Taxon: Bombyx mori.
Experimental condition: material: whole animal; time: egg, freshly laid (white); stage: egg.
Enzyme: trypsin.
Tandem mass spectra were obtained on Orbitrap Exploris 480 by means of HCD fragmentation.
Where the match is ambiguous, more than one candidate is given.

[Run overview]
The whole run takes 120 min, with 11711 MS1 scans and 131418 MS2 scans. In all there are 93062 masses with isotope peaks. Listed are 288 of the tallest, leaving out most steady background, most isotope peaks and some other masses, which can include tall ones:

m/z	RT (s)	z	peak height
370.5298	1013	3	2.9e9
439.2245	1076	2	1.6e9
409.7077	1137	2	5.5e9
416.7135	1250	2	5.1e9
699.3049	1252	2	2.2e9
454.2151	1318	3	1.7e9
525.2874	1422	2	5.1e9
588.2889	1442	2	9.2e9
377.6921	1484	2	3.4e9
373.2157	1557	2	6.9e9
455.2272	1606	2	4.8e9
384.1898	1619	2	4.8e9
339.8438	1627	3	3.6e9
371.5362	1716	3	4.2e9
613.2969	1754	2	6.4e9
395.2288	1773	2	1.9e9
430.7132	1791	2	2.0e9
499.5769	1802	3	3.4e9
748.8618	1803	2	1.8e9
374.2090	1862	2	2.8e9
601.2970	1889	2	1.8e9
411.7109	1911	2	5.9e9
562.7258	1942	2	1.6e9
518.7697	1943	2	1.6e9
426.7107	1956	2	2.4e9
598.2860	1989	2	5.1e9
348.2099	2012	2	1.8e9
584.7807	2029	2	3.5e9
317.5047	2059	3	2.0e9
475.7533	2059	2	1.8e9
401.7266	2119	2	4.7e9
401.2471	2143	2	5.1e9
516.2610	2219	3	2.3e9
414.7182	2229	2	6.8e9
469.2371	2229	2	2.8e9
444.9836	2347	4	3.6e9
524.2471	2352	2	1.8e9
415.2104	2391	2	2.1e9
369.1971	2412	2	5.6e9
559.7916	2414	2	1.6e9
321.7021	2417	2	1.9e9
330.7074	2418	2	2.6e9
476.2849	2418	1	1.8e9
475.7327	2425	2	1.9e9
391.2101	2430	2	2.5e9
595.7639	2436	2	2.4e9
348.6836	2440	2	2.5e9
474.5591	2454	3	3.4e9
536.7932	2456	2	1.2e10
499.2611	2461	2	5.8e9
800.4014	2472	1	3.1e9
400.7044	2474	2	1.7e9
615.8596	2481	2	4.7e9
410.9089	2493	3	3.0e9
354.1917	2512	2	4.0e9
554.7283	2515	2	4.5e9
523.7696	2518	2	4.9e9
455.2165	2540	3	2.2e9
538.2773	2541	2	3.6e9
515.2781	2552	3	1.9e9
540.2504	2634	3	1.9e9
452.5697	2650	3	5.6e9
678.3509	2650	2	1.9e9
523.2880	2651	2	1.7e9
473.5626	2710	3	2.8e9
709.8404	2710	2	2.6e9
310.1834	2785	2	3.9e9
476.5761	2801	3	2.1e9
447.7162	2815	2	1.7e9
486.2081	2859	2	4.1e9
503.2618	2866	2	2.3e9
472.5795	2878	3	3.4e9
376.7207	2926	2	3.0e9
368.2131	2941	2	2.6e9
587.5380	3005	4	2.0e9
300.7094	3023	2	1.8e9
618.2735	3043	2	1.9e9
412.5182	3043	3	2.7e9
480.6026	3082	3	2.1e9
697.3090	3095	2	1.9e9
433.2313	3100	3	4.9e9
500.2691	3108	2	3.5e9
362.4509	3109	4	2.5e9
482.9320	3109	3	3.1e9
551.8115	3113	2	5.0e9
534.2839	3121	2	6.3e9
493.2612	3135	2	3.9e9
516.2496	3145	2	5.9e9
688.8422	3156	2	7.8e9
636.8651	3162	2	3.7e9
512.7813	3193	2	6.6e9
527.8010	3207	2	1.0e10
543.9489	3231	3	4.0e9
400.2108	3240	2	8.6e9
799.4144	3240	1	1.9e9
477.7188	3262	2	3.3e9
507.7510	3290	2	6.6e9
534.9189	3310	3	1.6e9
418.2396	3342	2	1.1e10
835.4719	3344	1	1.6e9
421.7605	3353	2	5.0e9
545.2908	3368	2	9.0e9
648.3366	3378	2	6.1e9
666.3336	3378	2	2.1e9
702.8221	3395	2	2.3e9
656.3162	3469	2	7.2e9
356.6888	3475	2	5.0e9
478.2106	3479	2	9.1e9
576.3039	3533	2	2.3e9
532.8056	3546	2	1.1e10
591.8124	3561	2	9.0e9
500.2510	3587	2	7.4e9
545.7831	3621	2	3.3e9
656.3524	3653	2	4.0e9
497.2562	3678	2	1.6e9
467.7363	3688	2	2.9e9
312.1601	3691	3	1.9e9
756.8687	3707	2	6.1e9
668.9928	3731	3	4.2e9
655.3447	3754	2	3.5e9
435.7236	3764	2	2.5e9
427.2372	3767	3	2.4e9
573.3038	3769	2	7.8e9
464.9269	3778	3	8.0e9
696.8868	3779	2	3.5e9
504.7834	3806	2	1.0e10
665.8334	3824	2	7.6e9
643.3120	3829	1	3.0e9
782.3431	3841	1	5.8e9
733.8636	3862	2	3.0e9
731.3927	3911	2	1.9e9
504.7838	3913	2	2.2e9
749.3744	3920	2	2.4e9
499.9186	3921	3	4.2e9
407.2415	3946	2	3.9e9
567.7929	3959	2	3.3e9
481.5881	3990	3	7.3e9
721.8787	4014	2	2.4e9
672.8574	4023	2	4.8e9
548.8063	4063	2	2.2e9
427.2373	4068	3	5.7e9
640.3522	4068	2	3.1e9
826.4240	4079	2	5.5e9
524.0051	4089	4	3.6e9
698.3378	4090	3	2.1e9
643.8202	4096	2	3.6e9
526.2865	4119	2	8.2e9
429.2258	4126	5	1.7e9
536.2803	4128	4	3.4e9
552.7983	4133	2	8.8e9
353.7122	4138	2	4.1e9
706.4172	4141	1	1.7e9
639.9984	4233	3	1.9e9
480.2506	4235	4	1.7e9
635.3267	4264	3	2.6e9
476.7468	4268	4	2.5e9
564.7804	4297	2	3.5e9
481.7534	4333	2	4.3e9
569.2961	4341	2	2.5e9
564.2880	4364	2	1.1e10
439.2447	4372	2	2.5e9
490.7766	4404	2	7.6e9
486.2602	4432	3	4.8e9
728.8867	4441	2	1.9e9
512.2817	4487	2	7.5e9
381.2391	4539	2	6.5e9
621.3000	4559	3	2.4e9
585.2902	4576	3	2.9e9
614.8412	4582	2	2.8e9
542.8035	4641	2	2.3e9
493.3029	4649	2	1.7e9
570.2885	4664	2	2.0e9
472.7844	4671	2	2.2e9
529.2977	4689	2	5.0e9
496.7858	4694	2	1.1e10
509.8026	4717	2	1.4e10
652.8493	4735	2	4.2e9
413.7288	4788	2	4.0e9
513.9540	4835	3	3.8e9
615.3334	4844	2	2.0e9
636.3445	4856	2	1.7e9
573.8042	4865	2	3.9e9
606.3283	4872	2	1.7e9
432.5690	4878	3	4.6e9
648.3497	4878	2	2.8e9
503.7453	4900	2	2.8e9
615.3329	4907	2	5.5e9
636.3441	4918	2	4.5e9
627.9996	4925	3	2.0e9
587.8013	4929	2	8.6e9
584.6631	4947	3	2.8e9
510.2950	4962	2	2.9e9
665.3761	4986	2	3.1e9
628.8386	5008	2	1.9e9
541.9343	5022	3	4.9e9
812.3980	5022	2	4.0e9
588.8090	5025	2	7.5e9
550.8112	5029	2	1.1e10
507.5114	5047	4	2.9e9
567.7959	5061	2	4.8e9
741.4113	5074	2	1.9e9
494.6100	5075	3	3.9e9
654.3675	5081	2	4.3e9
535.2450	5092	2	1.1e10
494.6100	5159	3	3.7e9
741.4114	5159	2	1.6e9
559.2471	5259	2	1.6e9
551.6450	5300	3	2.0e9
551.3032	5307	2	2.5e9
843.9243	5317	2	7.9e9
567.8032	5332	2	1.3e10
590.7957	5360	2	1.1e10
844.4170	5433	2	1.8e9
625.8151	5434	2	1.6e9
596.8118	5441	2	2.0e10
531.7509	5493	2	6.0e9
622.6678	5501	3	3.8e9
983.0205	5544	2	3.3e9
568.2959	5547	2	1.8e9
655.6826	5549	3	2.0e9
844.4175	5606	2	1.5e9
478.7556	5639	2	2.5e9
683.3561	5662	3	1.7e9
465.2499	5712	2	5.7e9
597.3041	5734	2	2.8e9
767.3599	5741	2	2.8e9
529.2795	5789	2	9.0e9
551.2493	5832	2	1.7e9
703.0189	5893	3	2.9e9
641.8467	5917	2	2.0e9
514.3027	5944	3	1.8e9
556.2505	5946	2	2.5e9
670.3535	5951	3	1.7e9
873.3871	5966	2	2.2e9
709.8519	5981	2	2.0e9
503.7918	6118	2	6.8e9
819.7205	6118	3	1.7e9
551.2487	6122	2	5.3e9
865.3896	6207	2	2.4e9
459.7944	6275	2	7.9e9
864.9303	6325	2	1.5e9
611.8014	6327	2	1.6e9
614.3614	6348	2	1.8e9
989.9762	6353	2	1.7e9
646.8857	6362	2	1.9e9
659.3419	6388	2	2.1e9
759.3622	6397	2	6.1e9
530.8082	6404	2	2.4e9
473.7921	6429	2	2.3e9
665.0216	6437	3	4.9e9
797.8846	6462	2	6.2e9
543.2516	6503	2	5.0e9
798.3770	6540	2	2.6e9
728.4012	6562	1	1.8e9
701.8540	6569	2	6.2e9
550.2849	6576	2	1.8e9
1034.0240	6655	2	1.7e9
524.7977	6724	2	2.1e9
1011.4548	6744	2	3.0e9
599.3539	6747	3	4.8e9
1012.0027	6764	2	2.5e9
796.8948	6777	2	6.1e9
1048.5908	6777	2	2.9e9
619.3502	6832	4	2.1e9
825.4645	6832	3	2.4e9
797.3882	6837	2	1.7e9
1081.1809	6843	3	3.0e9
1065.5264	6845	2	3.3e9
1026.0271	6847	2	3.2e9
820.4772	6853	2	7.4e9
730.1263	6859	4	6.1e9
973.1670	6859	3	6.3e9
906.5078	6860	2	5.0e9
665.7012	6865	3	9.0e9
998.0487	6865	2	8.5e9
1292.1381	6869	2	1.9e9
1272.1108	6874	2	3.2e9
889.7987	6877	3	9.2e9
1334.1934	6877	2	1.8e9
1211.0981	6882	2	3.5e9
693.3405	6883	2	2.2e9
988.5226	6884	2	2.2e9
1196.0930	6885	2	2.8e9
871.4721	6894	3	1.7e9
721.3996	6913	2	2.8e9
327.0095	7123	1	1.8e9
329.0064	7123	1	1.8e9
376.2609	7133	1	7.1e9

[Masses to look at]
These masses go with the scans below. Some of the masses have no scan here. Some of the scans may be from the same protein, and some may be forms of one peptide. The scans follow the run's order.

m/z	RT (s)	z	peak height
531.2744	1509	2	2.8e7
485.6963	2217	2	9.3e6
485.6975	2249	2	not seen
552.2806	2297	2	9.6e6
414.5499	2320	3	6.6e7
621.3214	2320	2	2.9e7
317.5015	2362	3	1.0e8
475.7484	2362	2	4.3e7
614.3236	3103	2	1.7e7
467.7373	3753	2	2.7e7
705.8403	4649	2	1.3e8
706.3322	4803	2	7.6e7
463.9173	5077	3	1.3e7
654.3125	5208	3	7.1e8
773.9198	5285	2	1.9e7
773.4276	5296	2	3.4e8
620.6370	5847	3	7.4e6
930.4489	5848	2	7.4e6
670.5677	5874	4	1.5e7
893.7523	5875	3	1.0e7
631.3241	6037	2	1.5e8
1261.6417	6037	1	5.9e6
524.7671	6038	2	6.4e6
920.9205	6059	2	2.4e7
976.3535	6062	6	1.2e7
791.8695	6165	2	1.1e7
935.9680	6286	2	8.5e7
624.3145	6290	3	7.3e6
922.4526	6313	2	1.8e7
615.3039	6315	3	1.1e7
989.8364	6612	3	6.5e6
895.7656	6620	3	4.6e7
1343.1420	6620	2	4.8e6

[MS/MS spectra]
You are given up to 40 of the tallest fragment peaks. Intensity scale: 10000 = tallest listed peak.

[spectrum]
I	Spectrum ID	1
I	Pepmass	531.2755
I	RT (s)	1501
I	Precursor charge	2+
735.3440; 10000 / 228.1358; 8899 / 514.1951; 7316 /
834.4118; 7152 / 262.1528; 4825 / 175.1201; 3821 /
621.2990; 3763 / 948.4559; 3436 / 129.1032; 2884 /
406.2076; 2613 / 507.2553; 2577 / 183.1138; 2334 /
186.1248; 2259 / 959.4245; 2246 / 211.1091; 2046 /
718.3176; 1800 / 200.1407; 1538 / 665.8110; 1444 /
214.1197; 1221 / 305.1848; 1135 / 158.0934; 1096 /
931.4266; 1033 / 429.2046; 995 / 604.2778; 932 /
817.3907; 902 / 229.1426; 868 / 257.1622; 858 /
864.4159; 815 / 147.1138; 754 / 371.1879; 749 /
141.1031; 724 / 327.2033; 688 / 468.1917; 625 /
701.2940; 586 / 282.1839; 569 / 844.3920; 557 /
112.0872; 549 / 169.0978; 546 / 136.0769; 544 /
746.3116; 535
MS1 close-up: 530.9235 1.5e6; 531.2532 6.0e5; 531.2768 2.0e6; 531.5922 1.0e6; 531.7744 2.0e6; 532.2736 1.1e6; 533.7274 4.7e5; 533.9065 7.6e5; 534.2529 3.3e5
Likeliest peptide: INVNNTGSSR [99%]
Interpreted peaks: imm(R-17) 112.0872, y1-17 158.0934, y1 175.1201, int NV-28 186.1248, a2 200.1407, b2-17 211.1091, int NV 214.1197, b2 228.1358, y2 262.1528, b3 327.2033, y4 406.2076, y5 507.2553, y6-17 604.2778, y6 621.2990, y7-17 718.3176, y7 735.3440, y8-17 817.3907, y8 834.4118, y9-17 931.4266, y9 948.4559

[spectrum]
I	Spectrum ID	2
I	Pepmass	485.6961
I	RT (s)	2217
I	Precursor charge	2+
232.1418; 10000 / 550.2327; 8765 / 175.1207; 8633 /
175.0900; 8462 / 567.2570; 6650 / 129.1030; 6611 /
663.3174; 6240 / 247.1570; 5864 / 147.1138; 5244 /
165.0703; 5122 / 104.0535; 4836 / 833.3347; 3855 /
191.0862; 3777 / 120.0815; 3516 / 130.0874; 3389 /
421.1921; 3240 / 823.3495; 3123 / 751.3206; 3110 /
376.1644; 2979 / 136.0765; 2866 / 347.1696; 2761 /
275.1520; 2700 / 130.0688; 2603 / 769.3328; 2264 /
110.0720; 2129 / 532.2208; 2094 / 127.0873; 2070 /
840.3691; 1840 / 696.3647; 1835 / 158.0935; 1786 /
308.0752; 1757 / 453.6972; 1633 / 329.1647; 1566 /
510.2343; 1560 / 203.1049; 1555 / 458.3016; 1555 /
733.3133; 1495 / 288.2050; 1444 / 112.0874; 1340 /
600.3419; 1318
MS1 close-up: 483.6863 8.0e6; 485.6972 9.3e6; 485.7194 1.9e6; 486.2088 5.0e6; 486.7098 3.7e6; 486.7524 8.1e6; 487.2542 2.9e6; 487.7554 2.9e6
Likeliest peptide: M[Oxidation]C[Carbamidomethyl]IEMDR [99%]
Interpreted peaks: imm(M) 104.0535, imm(R-17) 112.0874, y1-17 158.0935, y1 175.1207, b2 308.0752, y3 421.1921, p-64^2+ 453.6972, y4-18 532.2208, y4 550.2327, y5 663.3174, y6 823.3495

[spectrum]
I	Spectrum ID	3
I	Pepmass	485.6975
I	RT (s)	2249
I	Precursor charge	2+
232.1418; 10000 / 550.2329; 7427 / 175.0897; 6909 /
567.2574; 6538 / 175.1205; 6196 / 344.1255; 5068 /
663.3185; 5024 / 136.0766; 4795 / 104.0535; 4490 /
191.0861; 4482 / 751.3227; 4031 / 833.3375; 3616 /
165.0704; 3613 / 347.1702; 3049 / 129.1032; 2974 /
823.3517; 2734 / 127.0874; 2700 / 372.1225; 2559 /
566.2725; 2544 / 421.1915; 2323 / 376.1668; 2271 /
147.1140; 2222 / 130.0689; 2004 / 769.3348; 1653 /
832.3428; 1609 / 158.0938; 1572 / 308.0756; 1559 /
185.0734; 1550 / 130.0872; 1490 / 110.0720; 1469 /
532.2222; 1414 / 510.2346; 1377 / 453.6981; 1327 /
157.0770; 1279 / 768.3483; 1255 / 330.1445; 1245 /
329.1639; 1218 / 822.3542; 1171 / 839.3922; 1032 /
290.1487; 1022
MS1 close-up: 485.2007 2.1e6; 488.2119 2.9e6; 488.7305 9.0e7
The same precursor as scan 2. Recurring here: scan 2's b2, y1, y3, y4, y5 and y6.
Likeliest peptide: M[Oxidation]C[Carbamidomethyl]IEMDR [99%]
Interpreted peaks: imm(M) 104.0535, y1-17 158.0938, y1 175.1205, y2 290.1487, b2 308.0756, y3 421.1915, p-64^2+ 453.6981, y4-18 532.2222, y4 550.2329, y5 663.3185, y6 823.3517

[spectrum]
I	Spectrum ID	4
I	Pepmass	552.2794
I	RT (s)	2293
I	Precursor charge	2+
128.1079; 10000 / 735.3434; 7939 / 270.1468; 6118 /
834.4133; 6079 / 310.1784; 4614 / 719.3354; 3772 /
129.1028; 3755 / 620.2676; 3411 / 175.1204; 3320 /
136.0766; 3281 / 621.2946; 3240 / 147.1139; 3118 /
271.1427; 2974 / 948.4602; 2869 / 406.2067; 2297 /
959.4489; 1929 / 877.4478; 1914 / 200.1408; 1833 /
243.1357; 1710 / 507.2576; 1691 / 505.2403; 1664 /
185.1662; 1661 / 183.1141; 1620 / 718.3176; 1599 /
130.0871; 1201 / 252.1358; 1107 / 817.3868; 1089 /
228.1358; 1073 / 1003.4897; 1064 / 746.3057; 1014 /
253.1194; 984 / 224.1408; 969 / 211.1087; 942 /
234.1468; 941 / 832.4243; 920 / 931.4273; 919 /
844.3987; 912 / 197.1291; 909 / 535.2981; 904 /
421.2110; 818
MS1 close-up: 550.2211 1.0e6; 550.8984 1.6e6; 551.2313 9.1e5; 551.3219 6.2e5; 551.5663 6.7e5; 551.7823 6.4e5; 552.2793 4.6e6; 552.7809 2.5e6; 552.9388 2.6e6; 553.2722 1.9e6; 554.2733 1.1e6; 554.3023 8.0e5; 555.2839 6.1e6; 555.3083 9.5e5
Relative to scan 1, the neutral mass is about 42.01 Da heavier. Recurring here: that scan's y1, y4, y5, y6, y7, y8 and y9. Moved by the same mass: that scan's b2 to 270.1468.
Likeliest peptide: [Acetyl]-INVNNTGSSR [65%]; alternatively another sequence or form [35%]
Interpreted peaks: a1 128.1079, y1 175.1204, b2-18 252.1358, b2-17 253.1194, b2 270.1468, y4 406.2067, y5 507.2576, y6 621.2946, y7-17 718.3176, y7 735.3434, y8-17 817.3868, y8 834.4133, y9-17 931.4273, y9 948.4602

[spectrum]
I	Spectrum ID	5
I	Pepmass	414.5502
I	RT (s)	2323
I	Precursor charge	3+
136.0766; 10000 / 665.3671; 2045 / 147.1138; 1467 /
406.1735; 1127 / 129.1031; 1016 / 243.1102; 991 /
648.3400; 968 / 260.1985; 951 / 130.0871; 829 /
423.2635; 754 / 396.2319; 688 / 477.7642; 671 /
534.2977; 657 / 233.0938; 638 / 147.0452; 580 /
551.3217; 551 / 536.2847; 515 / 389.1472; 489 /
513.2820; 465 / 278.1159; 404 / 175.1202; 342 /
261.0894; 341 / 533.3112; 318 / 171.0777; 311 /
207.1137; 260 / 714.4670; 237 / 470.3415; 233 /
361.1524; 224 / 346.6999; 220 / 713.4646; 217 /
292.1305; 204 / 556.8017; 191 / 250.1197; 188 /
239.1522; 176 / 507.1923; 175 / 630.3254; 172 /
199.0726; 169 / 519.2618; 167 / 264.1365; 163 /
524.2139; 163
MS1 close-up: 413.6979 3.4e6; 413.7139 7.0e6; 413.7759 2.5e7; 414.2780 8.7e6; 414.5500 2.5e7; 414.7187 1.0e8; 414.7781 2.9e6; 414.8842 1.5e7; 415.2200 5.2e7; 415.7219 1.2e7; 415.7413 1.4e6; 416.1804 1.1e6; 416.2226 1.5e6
Likeliest peptide: ESAYVRPYTR [99%]
Interpreted peaks: imm(Y) 136.0766, y1 175.1202, b2-18 199.0726, y5^2+ 346.6999, y6^2+ 396.2319, y7^2+ 477.7642, y8^2+ 513.2820, y4-17 519.2618, y4 536.2847, y9^2+ 556.8017

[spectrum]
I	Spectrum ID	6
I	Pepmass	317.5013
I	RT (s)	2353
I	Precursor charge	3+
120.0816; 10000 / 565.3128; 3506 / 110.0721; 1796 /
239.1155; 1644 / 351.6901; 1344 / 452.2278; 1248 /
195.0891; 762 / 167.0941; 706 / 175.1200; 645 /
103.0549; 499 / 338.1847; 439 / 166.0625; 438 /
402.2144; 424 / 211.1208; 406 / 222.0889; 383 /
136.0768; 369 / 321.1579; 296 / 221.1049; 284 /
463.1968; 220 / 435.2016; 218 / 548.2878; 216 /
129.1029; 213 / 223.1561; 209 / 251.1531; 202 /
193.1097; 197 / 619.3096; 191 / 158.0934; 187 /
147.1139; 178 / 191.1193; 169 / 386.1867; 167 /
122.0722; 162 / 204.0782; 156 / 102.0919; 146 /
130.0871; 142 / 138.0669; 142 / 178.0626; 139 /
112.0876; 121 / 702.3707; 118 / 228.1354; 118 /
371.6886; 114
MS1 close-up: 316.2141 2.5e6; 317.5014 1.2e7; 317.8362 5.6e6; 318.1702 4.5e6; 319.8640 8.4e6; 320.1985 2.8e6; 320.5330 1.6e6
Likeliest peptide: FTHLNYR [99%]
Interpreted peaks: imm(H) 110.0721, imm(R-17) 112.0876, imm(F) 120.0816, imm(Y) 136.0768, y1-17 158.0934, y1 175.1200, int TH-28 211.1208, int TH-18 221.1049, int HL-28 223.1561, int LN 228.1354, int TH 239.1155, int HL 251.1531, y2-17 321.1579, y2 338.1847, y5^2+ 351.6901, b3 386.1867, y6^2+ 402.2144, y3-17 435.2016, y3 452.2278, y4-17 548.2878, y4 565.3128, y5 702.3707

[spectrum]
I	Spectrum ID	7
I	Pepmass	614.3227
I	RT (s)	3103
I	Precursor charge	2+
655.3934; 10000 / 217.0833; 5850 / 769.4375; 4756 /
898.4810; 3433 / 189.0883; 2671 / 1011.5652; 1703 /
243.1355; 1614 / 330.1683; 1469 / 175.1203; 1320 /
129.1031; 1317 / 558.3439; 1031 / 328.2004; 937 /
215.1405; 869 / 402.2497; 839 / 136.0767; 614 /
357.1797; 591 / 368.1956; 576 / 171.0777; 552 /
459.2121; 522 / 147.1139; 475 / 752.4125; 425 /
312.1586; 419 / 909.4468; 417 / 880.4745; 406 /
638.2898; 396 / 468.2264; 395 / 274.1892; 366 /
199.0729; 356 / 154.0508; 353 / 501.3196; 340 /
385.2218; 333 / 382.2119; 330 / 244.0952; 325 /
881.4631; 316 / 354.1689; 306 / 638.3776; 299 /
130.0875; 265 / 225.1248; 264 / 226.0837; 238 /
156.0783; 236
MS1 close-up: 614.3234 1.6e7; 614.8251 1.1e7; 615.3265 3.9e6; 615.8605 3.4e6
Likeliest peptide: SELENPGVQVR [99%]
Interpreted peaks: y1 175.1203, a2 189.0883, b2-18 199.0729, int EL-28 215.1405, b2 217.0833, int EL-18 225.1248, int EN-18 226.0837, int EL 243.1355, int EN 244.0952, y2 274.1892, b3-18 312.1586, y6^2+ 328.2004, b3 330.1683, int LEN 357.1797, int NPGV 368.1956, int PGVQ 382.2119, y7^2+ 385.2218, y3 402.2497, b4 459.2121, y4 501.3196, y5 558.3439, y6 655.3934, y7-17 752.4125, y7 769.4375, y8-18 880.4745, y8 898.4810, y9 1011.5652

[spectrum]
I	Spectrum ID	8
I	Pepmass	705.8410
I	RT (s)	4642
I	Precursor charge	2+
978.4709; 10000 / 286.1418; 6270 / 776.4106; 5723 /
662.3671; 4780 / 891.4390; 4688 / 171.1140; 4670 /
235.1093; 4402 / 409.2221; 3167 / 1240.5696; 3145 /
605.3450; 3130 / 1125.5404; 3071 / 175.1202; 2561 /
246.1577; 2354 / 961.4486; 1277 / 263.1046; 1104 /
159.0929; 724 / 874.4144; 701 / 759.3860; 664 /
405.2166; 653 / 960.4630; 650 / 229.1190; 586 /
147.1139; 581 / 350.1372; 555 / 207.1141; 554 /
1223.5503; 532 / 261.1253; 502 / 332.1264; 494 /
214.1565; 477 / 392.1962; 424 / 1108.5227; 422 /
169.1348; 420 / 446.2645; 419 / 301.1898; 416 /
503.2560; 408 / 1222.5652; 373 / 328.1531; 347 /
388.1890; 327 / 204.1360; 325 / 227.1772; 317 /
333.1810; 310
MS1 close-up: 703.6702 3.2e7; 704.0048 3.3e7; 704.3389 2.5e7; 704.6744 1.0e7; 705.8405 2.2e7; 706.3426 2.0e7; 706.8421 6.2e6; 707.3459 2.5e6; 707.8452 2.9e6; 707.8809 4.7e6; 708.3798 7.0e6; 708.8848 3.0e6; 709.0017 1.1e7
Likeliest peptide: GLDFSDNGPVYAR [99%]
Interpreted peaks: b2 171.1140, y1 175.1202, int FS-28 207.1141, int LD 229.1190, int FS 235.1093, y2 246.1577, int DF 263.1046, b3 286.1418, int DFS-18 332.1264, int DFS 350.1372, y3-17 392.1962, y3 409.2221, y5 605.3450, y6 662.3671, y7-17 759.3860, y7 776.4106, y8-17 874.4144, y8 891.4390, y9-18 960.4630, y9-17 961.4486, y9 978.4709, y10-17 1108.5227, y10 1125.5404, y11-18 1222.5652, y11-17 1223.5503, y11 1240.5696

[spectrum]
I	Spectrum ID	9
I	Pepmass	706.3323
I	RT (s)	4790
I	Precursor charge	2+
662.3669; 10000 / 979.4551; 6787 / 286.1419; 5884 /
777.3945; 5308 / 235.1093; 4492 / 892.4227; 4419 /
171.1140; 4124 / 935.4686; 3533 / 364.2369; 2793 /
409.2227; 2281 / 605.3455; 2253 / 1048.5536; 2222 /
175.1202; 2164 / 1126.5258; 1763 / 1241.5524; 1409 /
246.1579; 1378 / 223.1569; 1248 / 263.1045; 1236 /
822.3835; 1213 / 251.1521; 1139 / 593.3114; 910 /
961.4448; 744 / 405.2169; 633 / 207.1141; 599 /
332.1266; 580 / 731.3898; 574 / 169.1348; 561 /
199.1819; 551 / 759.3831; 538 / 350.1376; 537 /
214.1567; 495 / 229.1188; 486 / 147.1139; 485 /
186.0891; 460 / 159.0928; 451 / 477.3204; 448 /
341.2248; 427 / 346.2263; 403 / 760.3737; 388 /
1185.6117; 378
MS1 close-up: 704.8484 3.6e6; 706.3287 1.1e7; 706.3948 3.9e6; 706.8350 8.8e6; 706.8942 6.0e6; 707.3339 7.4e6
Against scan 8, this peptide measures about 0.98 Da heavier. The peaks in common include that scan's b2, b3, y1, y2, y3, y5 and y6. Shifted by that mass: scan 8's y7 to 777.3945, y8 to 892.4227, y9 to 979.4551, y10 to 1126.5258, y11 to 1241.5524.
Likeliest peptide: GLDFSDN[Deamidated]GPVYAR [99%]
Interpreted peaks: b2 171.1140, y1 175.1202, int FS-28 207.1141, int LD 229.1188, int FS 235.1093, y2 246.1579, int DF 263.1045, b3 286.1419, int DFS-18 332.1266, int DFS 350.1376, y3 409.2227, y5 605.3455, y6 662.3669, y7-17 760.3737, y7 777.3945, y8 892.4227, y9-18 961.4448, y9 979.4551, y10 1126.5258, y11 1241.5524

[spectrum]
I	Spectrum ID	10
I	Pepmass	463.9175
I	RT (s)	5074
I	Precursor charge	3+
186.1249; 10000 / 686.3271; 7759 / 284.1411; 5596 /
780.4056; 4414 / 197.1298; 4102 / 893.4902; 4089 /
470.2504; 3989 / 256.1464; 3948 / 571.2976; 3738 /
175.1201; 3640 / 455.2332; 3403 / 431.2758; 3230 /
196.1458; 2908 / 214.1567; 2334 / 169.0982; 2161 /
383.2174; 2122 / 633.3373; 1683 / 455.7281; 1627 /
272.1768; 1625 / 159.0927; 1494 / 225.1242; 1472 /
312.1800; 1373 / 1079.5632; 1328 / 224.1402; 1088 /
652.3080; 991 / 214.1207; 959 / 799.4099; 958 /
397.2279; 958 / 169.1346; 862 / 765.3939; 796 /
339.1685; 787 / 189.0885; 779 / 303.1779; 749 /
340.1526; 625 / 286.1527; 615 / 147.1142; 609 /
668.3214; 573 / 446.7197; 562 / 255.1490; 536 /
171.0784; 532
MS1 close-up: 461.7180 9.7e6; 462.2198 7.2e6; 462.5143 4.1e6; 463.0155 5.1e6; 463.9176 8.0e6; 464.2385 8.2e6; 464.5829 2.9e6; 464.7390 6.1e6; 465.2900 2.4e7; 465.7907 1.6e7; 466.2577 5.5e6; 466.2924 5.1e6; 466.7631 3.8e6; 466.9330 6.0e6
Likeliest peptide: NVPWIFSDQRK [99%]
Interpreted peaks: y1 147.1142, imm(W) 159.0927, a2 186.1249, b2 214.1207, int PWI 397.2279, y3 431.2758, y5 633.3373, y6 780.4056, y7 893.4902, y8 1079.5632

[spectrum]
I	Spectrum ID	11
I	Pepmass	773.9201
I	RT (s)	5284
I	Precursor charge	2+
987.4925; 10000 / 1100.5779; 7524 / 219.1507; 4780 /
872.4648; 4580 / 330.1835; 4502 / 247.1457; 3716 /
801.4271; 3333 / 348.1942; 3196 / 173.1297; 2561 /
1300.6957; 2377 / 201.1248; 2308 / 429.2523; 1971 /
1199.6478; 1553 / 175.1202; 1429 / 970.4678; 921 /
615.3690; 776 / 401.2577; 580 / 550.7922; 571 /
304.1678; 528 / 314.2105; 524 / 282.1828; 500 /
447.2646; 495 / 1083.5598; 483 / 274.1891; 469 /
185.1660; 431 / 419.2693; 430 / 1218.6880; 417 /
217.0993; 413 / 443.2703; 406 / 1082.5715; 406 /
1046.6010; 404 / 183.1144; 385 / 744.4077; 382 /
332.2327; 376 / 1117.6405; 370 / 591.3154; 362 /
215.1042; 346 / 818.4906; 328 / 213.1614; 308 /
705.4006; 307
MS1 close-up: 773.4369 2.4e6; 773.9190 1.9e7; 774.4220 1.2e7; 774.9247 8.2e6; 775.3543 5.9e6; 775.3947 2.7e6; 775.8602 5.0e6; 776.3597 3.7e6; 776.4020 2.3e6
Likeliest peptide: FVTVLN[Deamidated]AGENNIVR [99%]
Interpreted peaks: int VT-28 173.1297, y1 175.1202, int VT-18 183.1144, int VL-28 185.1660, int VT 201.1248, int VL 213.1614, a2 219.1507, b2 247.1457, y2 274.1891, int TVL 314.2105, b3-18 330.1835, b3 348.1942, a4 419.2693, b4-18 429.2523, b4 447.2646, y10^2+ 550.7922, y11-18^2+ 591.3154, y6 744.4077, y7 801.4271, y8 872.4648, y9-17 970.4678, y9 987.4925, y10-18 1082.5715, y10-17 1083.5598, y10 1100.5779, y11 1199.6478, y12 1300.6957

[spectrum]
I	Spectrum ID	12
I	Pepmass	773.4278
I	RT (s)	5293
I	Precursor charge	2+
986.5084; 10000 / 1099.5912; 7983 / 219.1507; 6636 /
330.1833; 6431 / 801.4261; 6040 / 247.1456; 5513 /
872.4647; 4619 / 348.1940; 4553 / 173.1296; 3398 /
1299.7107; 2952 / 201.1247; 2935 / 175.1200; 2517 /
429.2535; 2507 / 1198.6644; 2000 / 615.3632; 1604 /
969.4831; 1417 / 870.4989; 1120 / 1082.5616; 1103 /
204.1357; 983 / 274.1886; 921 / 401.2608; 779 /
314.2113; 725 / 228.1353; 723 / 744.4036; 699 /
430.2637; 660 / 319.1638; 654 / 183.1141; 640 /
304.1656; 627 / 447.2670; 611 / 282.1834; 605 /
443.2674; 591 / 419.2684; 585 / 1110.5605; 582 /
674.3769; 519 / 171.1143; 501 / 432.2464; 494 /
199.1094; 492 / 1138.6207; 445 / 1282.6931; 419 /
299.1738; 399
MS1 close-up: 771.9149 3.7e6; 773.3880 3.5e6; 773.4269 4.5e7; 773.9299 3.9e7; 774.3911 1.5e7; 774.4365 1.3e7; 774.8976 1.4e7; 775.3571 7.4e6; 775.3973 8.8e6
Relative to scan 11, the neutral mass is about 0.98 Da lighter. Recurring here: that scan's b2, b3, b4, y1, y2, y6, y7 and y8. Moved by the same mass: that scan's y9 to 986.5084, y10 to 1099.5912, y11 to 1198.6644, y12 to 1299.7107.
Likeliest peptide: FVTVLNAGENNIVR [99%]
Interpreted peaks: int VT-28 173.1296, y1 175.1200, int VT-18 183.1141, int VT 201.1247, a2 219.1507, int LN 228.1353, b2 247.1456, y2 274.1886, int LNA 299.1738, int TVL 314.2113, b3-18 330.1833, b3 348.1940, a4 419.2684, b4-18 429.2535, b4 447.2670, y5 615.3632, y6 744.4036, y7 801.4261, y8 872.4647, y9-17 969.4831, y9 986.5084, y10-17 1082.5616, y10 1099.5912, y11 1198.6644, y12-17 1282.6931, y12 1299.7107
Likely co-fragmented peptide: TPFGQM[Oxidation]PVLEIDGK [z=2] - b2 199.1094, y2 204.1357, y3 319.1638, y4 432.2464, y6 674.3769, y8 870.4989

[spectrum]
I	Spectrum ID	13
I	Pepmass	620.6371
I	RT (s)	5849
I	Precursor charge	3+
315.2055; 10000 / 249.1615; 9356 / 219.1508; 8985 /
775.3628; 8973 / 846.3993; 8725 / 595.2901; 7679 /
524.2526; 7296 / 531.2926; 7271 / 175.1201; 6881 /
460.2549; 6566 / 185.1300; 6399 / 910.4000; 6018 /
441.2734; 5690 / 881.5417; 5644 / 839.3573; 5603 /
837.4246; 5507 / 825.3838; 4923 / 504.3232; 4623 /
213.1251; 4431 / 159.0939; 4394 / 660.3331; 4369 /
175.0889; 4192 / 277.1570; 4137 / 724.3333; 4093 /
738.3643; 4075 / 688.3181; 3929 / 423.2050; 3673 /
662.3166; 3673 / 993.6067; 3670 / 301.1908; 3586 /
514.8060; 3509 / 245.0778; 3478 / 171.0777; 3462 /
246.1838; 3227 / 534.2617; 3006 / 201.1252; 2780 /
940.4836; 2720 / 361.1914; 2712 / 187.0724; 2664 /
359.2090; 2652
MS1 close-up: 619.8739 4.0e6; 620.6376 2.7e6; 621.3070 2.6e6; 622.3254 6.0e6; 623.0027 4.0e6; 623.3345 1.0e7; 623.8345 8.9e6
Likeliest peptide: YLEQFGVIADEATTM[Oxidation]R [99%]
Interpreted peaks: y1 175.1201, a2 249.1615, b2 277.1570, y3-64 359.2090, y3 423.2050, y4-64 460.2549, y4 524.2526, y5-64 531.2926, b4 534.2617, y5 595.2901, y6-64 660.3331, y6 724.3333, y7-64 775.3628, b7 837.4246, y7 839.3573, y8-64 846.3993, y8 910.4000

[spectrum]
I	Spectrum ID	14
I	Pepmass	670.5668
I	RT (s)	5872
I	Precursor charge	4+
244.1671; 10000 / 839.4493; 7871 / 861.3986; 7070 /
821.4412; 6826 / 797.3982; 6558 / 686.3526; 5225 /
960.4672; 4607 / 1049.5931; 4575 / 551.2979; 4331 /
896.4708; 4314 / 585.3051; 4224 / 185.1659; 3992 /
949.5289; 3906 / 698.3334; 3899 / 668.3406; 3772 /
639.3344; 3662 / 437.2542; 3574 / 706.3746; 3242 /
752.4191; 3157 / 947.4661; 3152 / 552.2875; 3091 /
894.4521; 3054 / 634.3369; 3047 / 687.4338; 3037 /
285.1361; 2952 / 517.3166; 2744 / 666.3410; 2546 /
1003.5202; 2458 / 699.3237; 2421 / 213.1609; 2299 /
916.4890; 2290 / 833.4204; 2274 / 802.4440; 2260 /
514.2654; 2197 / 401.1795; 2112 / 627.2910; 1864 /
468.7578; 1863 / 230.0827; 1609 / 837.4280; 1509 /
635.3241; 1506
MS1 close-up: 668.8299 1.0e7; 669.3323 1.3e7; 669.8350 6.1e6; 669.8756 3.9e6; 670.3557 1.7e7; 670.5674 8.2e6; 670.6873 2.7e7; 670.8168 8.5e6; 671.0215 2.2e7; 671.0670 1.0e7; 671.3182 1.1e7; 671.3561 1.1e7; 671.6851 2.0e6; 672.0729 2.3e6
Likeliest peptide: RDELATFNYC[Carbamidomethyl]GC[Carbamidomethyl]GWPQHMLVPK [90%]
Interpreted peaks: y2 244.1671, b3 401.1795, b4 514.2654, b5 585.3051, b6-18 668.3406, b6 686.3526, int PQHMLV 706.3746, b7 833.4204, b8 947.4661, y8 949.5289
Likely co-fragmented peptide: IVSMHALSPIVYM[Oxidation]NYVR [z=3] - b2 213.1609, y3 437.2542, y4 551.2979, b6 639.3344, y5 698.3334, b7 752.4191, b8 839.4493, y6 861.3986, y7 960.4672, b10 1049.5931

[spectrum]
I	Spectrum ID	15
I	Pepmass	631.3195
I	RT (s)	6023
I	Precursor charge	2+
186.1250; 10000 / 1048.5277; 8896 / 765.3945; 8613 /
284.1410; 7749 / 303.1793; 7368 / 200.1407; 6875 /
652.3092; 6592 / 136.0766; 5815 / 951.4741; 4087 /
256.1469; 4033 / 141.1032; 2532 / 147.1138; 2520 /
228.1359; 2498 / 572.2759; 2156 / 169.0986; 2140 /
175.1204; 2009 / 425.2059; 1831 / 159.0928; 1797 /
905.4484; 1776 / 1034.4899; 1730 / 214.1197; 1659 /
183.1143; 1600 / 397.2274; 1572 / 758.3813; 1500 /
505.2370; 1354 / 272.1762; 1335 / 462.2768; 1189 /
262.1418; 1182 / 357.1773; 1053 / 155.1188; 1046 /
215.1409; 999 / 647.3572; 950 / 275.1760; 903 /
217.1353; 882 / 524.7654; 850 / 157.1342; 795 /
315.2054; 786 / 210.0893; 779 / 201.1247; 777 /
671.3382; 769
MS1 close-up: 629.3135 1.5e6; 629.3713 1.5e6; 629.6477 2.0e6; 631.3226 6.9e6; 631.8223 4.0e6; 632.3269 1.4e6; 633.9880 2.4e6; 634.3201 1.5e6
Relative to scan 10, the neutral mass is about 128.11 Da lighter. Shared peaks include that scan's b2. Shifted by that mass: that scan's y5 to 505.2370 (y4 here), y6 to 652.3092 (y5 here), y7 to 765.3945 (y6 here), y8 to 951.4741 (y7 here).
Likeliest peptide: NVPWIFSDQR [90%]
Interpreted peaks: imm(W) 159.0928, y1 175.1204, a2 186.1250, b2 214.1197, int PW-28 256.1469, int PW 284.1410, y2 303.1793, int PWI 397.2274, y4 505.2370, y8^2+ 524.7654, y5 652.3092, y6 765.3945, y7 951.4741, y8 1048.5277
Likely co-fragmented peptide: NLEFSVFYDK [z=2] - y1 147.1138, b2 228.1359, y2 262.1418, b3 357.1773, y3 425.2059, y4 572.2759, y6 758.3813, y7 905.4484, y8 1034.4899

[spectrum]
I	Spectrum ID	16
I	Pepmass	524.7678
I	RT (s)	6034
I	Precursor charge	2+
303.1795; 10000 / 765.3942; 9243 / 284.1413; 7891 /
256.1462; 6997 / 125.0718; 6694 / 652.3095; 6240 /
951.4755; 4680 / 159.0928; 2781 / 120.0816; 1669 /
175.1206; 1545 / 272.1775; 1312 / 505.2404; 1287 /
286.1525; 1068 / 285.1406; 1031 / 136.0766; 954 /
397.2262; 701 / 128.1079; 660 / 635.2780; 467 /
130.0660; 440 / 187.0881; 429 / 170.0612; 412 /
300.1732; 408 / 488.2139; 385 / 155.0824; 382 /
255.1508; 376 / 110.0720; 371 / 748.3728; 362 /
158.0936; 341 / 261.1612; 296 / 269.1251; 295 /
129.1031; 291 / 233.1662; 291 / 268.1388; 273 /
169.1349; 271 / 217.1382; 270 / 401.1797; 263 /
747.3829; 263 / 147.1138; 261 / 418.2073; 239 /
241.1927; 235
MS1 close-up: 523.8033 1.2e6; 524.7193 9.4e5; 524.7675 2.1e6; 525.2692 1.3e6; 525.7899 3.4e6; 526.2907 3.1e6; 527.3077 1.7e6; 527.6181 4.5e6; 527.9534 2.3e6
Relative to scan 15, this peptide measures about 213.10 Da lighter. The two peak together, so the shorter may have broken off the longer in the ion source. Shared peaks include scan 15's y1, y2, y4, y5, y6 and y7.
Likeliest peptide: PWIFSDQR [99%]
Interpreted peaks: imm(F) 120.0816, y1-17 158.0936, imm(W) 159.0928, y1 175.1206, int IF-28 233.1662, a2 256.1462, int IF 261.1612, int WI-28 272.1775, b2 284.1413, y2-17 286.1525, int WI 300.1732, y2 303.1795, b3 397.2262, y3-17 401.1797, y3 418.2073, y4-17 488.2139, y4 505.2404, y5-17 635.2780, y5 652.3095, y6-18 747.3829, y6-17 748.3728, y6 765.3942, y7 951.4755

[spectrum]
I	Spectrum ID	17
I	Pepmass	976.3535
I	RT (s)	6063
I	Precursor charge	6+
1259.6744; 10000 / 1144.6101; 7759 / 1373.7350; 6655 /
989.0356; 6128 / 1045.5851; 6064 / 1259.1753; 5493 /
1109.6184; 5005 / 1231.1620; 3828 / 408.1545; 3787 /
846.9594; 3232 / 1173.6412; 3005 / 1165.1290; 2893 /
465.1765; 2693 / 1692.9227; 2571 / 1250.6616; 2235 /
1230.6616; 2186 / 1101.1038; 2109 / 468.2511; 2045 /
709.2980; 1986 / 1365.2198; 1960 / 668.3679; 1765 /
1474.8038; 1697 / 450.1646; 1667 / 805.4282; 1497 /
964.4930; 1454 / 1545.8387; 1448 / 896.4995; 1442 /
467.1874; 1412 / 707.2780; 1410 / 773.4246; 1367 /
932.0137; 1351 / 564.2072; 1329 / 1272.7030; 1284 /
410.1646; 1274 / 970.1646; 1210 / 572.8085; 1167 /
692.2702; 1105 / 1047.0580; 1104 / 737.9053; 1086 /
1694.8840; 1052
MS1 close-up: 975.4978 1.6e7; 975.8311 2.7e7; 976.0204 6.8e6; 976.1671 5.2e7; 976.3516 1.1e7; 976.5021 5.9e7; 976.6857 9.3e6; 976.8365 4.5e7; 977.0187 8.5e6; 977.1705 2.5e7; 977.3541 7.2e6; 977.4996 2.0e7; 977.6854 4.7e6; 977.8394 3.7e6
Likeliest peptide: unidentified

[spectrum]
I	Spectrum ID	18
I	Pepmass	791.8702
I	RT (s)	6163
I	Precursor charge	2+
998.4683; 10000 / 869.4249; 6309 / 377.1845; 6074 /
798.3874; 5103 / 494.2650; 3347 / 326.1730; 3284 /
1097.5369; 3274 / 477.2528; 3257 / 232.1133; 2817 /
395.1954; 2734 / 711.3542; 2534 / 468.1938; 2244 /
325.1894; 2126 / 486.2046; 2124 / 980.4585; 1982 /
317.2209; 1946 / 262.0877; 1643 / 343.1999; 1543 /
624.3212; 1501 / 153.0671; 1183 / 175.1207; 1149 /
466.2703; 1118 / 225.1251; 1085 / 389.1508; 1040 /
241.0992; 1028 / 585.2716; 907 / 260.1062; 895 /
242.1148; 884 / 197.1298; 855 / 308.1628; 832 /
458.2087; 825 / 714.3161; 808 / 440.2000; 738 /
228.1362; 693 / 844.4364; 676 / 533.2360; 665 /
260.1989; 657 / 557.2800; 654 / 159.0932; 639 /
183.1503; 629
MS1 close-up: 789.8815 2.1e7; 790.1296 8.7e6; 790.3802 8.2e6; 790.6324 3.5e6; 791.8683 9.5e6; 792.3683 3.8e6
Likeliest peptide: [Gln->pyro-Glu]-QLTC[Carbamidomethyl]VEASSFC[Carbamidomethyl]GLK [99%]
Interpreted peaks: a2 197.1298, b2 225.1251, int C[Carbamidomethyl]V-28 232.1133, int C[Carbamidomethyl]V 260.1062, y2 260.1989, int TC[Carbamidomethyl] 262.0877, b3-18 308.1628, y3 317.2209, b3 326.1730, int C[Carbamidomethyl]VE 389.1508, a4 458.2087, b4-18 468.1938, y4 477.2528, b4 486.2046, a5 557.2800, b5 585.2716, y5 624.3212, y6 711.3542, b6 714.3161, y7 798.3874, y8 869.4249, y9-18 980.4585, y9 998.4683, y10 1097.5369

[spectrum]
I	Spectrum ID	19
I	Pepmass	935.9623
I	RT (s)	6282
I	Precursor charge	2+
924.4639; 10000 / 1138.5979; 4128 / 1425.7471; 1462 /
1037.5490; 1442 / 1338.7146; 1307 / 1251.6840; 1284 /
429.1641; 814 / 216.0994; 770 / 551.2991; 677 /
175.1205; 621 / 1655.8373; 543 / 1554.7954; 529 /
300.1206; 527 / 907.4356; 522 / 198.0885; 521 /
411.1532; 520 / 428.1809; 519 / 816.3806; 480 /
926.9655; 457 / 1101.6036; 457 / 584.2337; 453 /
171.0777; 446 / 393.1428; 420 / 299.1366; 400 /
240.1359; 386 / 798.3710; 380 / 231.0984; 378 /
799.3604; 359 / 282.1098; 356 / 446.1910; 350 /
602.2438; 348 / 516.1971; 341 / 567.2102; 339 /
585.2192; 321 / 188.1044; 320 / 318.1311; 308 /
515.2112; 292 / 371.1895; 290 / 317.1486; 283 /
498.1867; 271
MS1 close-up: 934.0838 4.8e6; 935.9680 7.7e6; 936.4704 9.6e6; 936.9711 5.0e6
Likeliest peptide: QSTESSITIPFEQTFR [90%]
Interpreted peaks: y1 175.1205, a2 188.1044, b2-18 198.0885, b2 216.0994, int TE 231.0984, b3-18 299.1366, b3-17 300.1206, b3 317.1486, int STE 318.1311, b4-18 428.1809, b4-17 429.1641, b4 446.1910, b5-18 515.2112, b5-17 516.1971, y4 551.2991, b6-18 602.2438, b8-18 816.3806, y7-17 907.4356, y7 924.4639, p-18^2+ 926.9655, y8 1037.5490, y9 1138.5979, y10 1251.6840, y11 1338.7146, y12 1425.7471, y13 1554.7954, y14 1655.8373

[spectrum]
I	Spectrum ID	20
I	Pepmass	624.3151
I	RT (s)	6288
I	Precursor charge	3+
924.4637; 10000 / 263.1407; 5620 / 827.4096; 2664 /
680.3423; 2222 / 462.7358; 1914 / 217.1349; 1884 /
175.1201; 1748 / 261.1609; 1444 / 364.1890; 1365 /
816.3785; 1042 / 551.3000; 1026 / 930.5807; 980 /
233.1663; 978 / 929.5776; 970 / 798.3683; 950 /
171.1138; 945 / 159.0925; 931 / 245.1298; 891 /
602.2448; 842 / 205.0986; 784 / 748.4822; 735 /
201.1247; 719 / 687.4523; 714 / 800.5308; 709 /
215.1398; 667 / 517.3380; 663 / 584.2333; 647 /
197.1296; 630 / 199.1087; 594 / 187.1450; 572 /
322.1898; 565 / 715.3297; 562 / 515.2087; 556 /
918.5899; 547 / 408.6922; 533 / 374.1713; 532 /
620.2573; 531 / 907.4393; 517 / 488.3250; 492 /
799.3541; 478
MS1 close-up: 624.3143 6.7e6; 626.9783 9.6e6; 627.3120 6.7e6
Same neutral mass as scan 19, in a different charge state and at about the same time. Shared peaks include scan 19's y1, y4 and y7.
Likeliest peptide: QSTESSITIPFEQTFR [90%]
Interpreted peaks: y1 175.1201, int IT-28 187.1450, int IT-18 197.1296, int SI 201.1247, int IT 215.1398, int PF-28 217.1349, int PF 245.1298, y2 322.1898, int PFE 374.1713, y7^2+ 462.7358, b5-18 515.2087, y4 551.3000, b6-18 602.2448, b6 620.2573, y5 680.3423, b7-18 715.3297, b8-18 816.3785, y6 827.4096, y7-17 907.4393, y7 924.4637

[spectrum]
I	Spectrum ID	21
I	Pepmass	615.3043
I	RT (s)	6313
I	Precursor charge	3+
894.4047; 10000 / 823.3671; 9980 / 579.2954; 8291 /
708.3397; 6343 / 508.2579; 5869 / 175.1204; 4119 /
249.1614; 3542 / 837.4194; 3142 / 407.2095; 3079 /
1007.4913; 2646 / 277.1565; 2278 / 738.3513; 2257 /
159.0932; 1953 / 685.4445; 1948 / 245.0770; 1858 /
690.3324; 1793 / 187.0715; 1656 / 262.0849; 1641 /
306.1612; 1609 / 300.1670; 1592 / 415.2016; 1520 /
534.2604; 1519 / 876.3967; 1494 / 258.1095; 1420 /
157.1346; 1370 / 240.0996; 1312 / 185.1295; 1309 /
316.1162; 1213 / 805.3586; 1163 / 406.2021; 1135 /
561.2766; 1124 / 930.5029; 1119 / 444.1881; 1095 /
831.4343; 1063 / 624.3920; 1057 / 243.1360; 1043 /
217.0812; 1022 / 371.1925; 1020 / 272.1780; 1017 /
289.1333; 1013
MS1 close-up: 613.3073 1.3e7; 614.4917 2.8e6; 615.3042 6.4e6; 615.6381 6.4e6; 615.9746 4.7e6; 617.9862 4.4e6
Compared with scan 13, the neutral mass is about 16.00 Da lighter. Recurring here: that scan's b2, b4, b7 and y1. Moved by the same mass: that scan's y3 to 407.2095, y4 to 508.2579, y5 to 579.2954, y6 to 708.3397, y7 to 823.3671.
Likeliest peptide: YLEQFGVIADEATTMR [99%]
Interpreted peaks: int IA-28 157.1346, y1 175.1204, int IA 185.1295, int AD 187.0715, int DE-28 217.0812, int EQ-18 240.0996, int LE 243.1360, int DE 245.0770, a2 249.1614, int EQ 258.1095, b2 277.1565, y2-17 289.1333, y2 306.1612, int ADE 316.1162, int LEQ 371.1925, b3 406.2021, y3 407.2095, y4 508.2579, b4 534.2604, y5 579.2954, y6-18 690.3324, y6 708.3397, b6 738.3513, y7-18 805.3586, y7 823.3671, b7 837.4194, y8-18 876.3967, y8 894.4047, y9 1007.4913

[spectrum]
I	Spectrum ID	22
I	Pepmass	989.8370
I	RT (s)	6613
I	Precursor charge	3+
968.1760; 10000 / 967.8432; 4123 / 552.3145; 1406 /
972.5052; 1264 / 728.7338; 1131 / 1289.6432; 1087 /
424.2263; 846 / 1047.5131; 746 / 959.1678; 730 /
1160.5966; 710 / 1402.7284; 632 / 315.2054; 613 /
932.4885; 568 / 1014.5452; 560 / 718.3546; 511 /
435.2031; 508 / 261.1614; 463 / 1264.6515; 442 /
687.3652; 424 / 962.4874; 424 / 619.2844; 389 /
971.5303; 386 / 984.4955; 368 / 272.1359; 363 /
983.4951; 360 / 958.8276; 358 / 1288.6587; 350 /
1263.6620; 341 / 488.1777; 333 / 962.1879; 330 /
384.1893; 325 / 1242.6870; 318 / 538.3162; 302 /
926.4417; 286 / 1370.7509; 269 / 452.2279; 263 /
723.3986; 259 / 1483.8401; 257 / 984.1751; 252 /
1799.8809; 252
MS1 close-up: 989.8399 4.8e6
Likeliest peptide: not identified

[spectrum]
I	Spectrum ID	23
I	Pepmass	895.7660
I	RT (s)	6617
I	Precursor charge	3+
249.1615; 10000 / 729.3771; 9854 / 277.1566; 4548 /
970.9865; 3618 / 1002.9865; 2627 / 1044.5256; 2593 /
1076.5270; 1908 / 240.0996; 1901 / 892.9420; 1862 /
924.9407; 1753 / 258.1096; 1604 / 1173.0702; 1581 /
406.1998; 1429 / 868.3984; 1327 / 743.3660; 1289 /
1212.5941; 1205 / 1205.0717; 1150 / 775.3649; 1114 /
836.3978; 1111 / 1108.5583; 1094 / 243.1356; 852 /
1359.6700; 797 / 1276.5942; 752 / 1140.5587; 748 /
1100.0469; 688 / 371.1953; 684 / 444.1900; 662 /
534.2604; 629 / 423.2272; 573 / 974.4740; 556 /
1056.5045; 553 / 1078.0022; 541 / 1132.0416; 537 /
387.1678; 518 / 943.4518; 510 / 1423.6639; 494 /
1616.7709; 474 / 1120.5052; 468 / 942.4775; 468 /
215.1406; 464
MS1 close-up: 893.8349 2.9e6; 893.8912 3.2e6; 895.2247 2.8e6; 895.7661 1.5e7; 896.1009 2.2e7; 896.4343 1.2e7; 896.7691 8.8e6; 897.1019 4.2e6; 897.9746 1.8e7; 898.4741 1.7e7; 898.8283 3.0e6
Compared with scan 21, the neutral mass is about 841.39 Da heavier. Recurring here: scan 21's b2, b3 and b4.
Likeliest peptide: YLEQFGVIADEATTM[Oxidation]RDPFFYR [90%]
Interpreted peaks: int LE-28 215.1406, int EQ-18 240.0996, int LE 243.1356, a2 249.1615, int EQ 258.1096, b2 277.1566, int LEQ 371.1953, b3 406.1998, b4 534.2604, y5 729.3771, y12-64^2+ 743.3660, y12^2+ 775.3649, y14-64^2+ 836.3978, y14^2+ 868.3984, y15-64^2+ 892.9420, y15^2+ 924.9407, y16-64^2+ 942.4775, y17-64^2+ 970.9865, y16^2+ 974.4740, y17^2+ 1002.9865, y18-64^2+ 1044.5256, y18^2+ 1076.5270, y19-64^2+ 1108.5583, y19-17^2+ 1132.0416, y19^2+ 1140.5587, y20-64^2+ 1173.0702, y20^2+ 1205.0717

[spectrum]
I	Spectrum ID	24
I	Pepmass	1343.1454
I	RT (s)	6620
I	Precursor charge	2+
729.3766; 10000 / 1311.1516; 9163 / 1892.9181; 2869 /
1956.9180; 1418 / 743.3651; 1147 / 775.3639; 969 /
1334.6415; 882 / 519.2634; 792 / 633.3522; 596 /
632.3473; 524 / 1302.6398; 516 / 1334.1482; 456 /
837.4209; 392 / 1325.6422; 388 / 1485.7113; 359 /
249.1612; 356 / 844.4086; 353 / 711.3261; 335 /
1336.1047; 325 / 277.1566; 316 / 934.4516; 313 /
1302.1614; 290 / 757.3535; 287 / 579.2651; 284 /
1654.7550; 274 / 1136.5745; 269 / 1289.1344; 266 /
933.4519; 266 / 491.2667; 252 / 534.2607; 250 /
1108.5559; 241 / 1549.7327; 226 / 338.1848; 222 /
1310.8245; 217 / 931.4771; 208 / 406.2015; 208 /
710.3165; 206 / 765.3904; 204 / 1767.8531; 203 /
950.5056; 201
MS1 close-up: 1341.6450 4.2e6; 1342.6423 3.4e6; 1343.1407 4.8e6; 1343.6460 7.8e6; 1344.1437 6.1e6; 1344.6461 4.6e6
Same neutral mass as scan 23, at another charge and at about the same time. The peaks in common include that scan's b2, b3, b4, y5 and y12^2+.
Likeliest peptide: YLEQFGVIADEATTM[Oxidation]RDPFFYR [90%]
Interpreted peaks: a2 249.1612, b2 277.1566, y2 338.1848, b3 406.2015, b4 534.2607, y5 729.3766, y12-64^2+ 743.3651, y12^2+ 775.3639, b7 837.4209, y6 844.4086, b8 950.5056, b10 1136.5745, p-64^2+ 1311.1516, p-18^2+ 1334.1482, p-17^2+ 1334.6415, y12 1549.7327, b17-64 1892.9181, b17 1956.9180

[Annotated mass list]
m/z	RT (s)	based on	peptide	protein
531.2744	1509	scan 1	INVNNTGSSR	Phenoloxidase subunit 2 (Q27452)
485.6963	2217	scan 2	M[Oxidation]C[Carbamidomethyl]IEMDR	Phenoloxidase subunit 2 (Q27452)
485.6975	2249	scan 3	M[Oxidation]C[Carbamidomethyl]IEMDR	Phenoloxidase subunit 2 (Q27452)
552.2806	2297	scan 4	[Acetyl]-INVNNTGSSR (uncertain)	Phenoloxidase subunit 2 (Q27452), if the peptide is right
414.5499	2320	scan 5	ESAYVRPYTR	Phenoloxidase subunit 2 (Q27452)
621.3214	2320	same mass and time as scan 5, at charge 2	ESAYVRPYTR	Phenoloxidase subunit 2 (Q27452)
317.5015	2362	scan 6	FTHLNYR	Phenoloxidase subunit 2 (Q27452)
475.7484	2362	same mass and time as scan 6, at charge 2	FTHLNYR	Phenoloxidase subunit 2 (Q27452)
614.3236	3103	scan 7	SELENPGVQVR	Phenoloxidase subunit 2 (Q27452)
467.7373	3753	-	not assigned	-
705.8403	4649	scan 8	GLDFSDNGPVYAR	Phenoloxidase subunit 2 (Q27452)
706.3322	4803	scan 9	GLDFSDN[Deamidated]GPVYAR	Phenoloxidase subunit 2 (Q27452)
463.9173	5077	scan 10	NVPWIFSDQRK	Phenoloxidase subunit 2 (Q27452)
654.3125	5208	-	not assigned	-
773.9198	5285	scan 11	FVTVLN[Deamidated]AGENNIVR	Phenoloxidase subunit 2 (Q27452)
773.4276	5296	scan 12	FVTVLNAGENNIVR	Phenoloxidase subunit 2 (Q27452)
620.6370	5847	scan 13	YLEQFGVIADEATTM[Oxidation]R	Phenoloxidase subunit 2 (Q27452)
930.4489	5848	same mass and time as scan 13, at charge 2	YLEQFGVIADEATTM[Oxidation]R	Phenoloxidase subunit 2 (Q27452)
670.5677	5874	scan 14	RDELATFNYC[Carbamidomethyl]GC[Carbamidomethyl]GWPQHMLVPK	Phenoloxidase subunit 2 (Q27452)
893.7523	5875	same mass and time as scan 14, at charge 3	RDELATFNYC[Carbamidomethyl]GC[Carbamidomethyl]GWPQHMLVPK	Phenoloxidase subunit 2 (Q27452)
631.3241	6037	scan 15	NVPWIFSDQR	Phenoloxidase subunit 2 (Q27452)
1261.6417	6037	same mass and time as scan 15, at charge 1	NVPWIFSDQR	Phenoloxidase subunit 2 (Q27452)
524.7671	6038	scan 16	PWIFSDQR	Phenoloxidase subunit 2 (Q27452)
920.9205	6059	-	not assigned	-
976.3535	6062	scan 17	not assigned	-
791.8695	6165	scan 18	[Gln->pyro-Glu]-QLTC[Carbamidomethyl]VEASSFC[Carbamidomethyl]GLK	Phenoloxidase subunit 2 (Q27452)
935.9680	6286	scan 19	QSTESSITIPFEQTFR	Phenoloxidase subunit 2 (Q27452)
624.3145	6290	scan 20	QSTESSITIPFEQTFR	Phenoloxidase subunit 2 (Q27452)
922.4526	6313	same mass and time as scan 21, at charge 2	YLEQFGVIADEATTMR	Phenoloxidase subunit 2 (Q27452)
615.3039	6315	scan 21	YLEQFGVIADEATTMR	Phenoloxidase subunit 2 (Q27452)
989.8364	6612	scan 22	not assigned	-
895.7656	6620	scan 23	YLEQFGVIADEATTM[Oxidation]RDPFFYR	Phenoloxidase subunit 2 (Q27452)
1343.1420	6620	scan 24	YLEQFGVIADEATTM[Oxidation]RDPFFYR	Phenoloxidase subunit 2 (Q27452)

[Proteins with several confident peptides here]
- Scans 1, 2, 3, 5, 6, 7, 8, 9, 10, 11, 12, 13, 14, 15, 16, 18, 19, 20, 21, 23 and 24: 15 peptides of Phenoloxidase subunit 2 (Q27452). These scans cover residues 383-404, 418-438, 466-485, 491-500, 516-563, 574-595 and 624-637 of its 693 residues. Scan 4 may belong here too.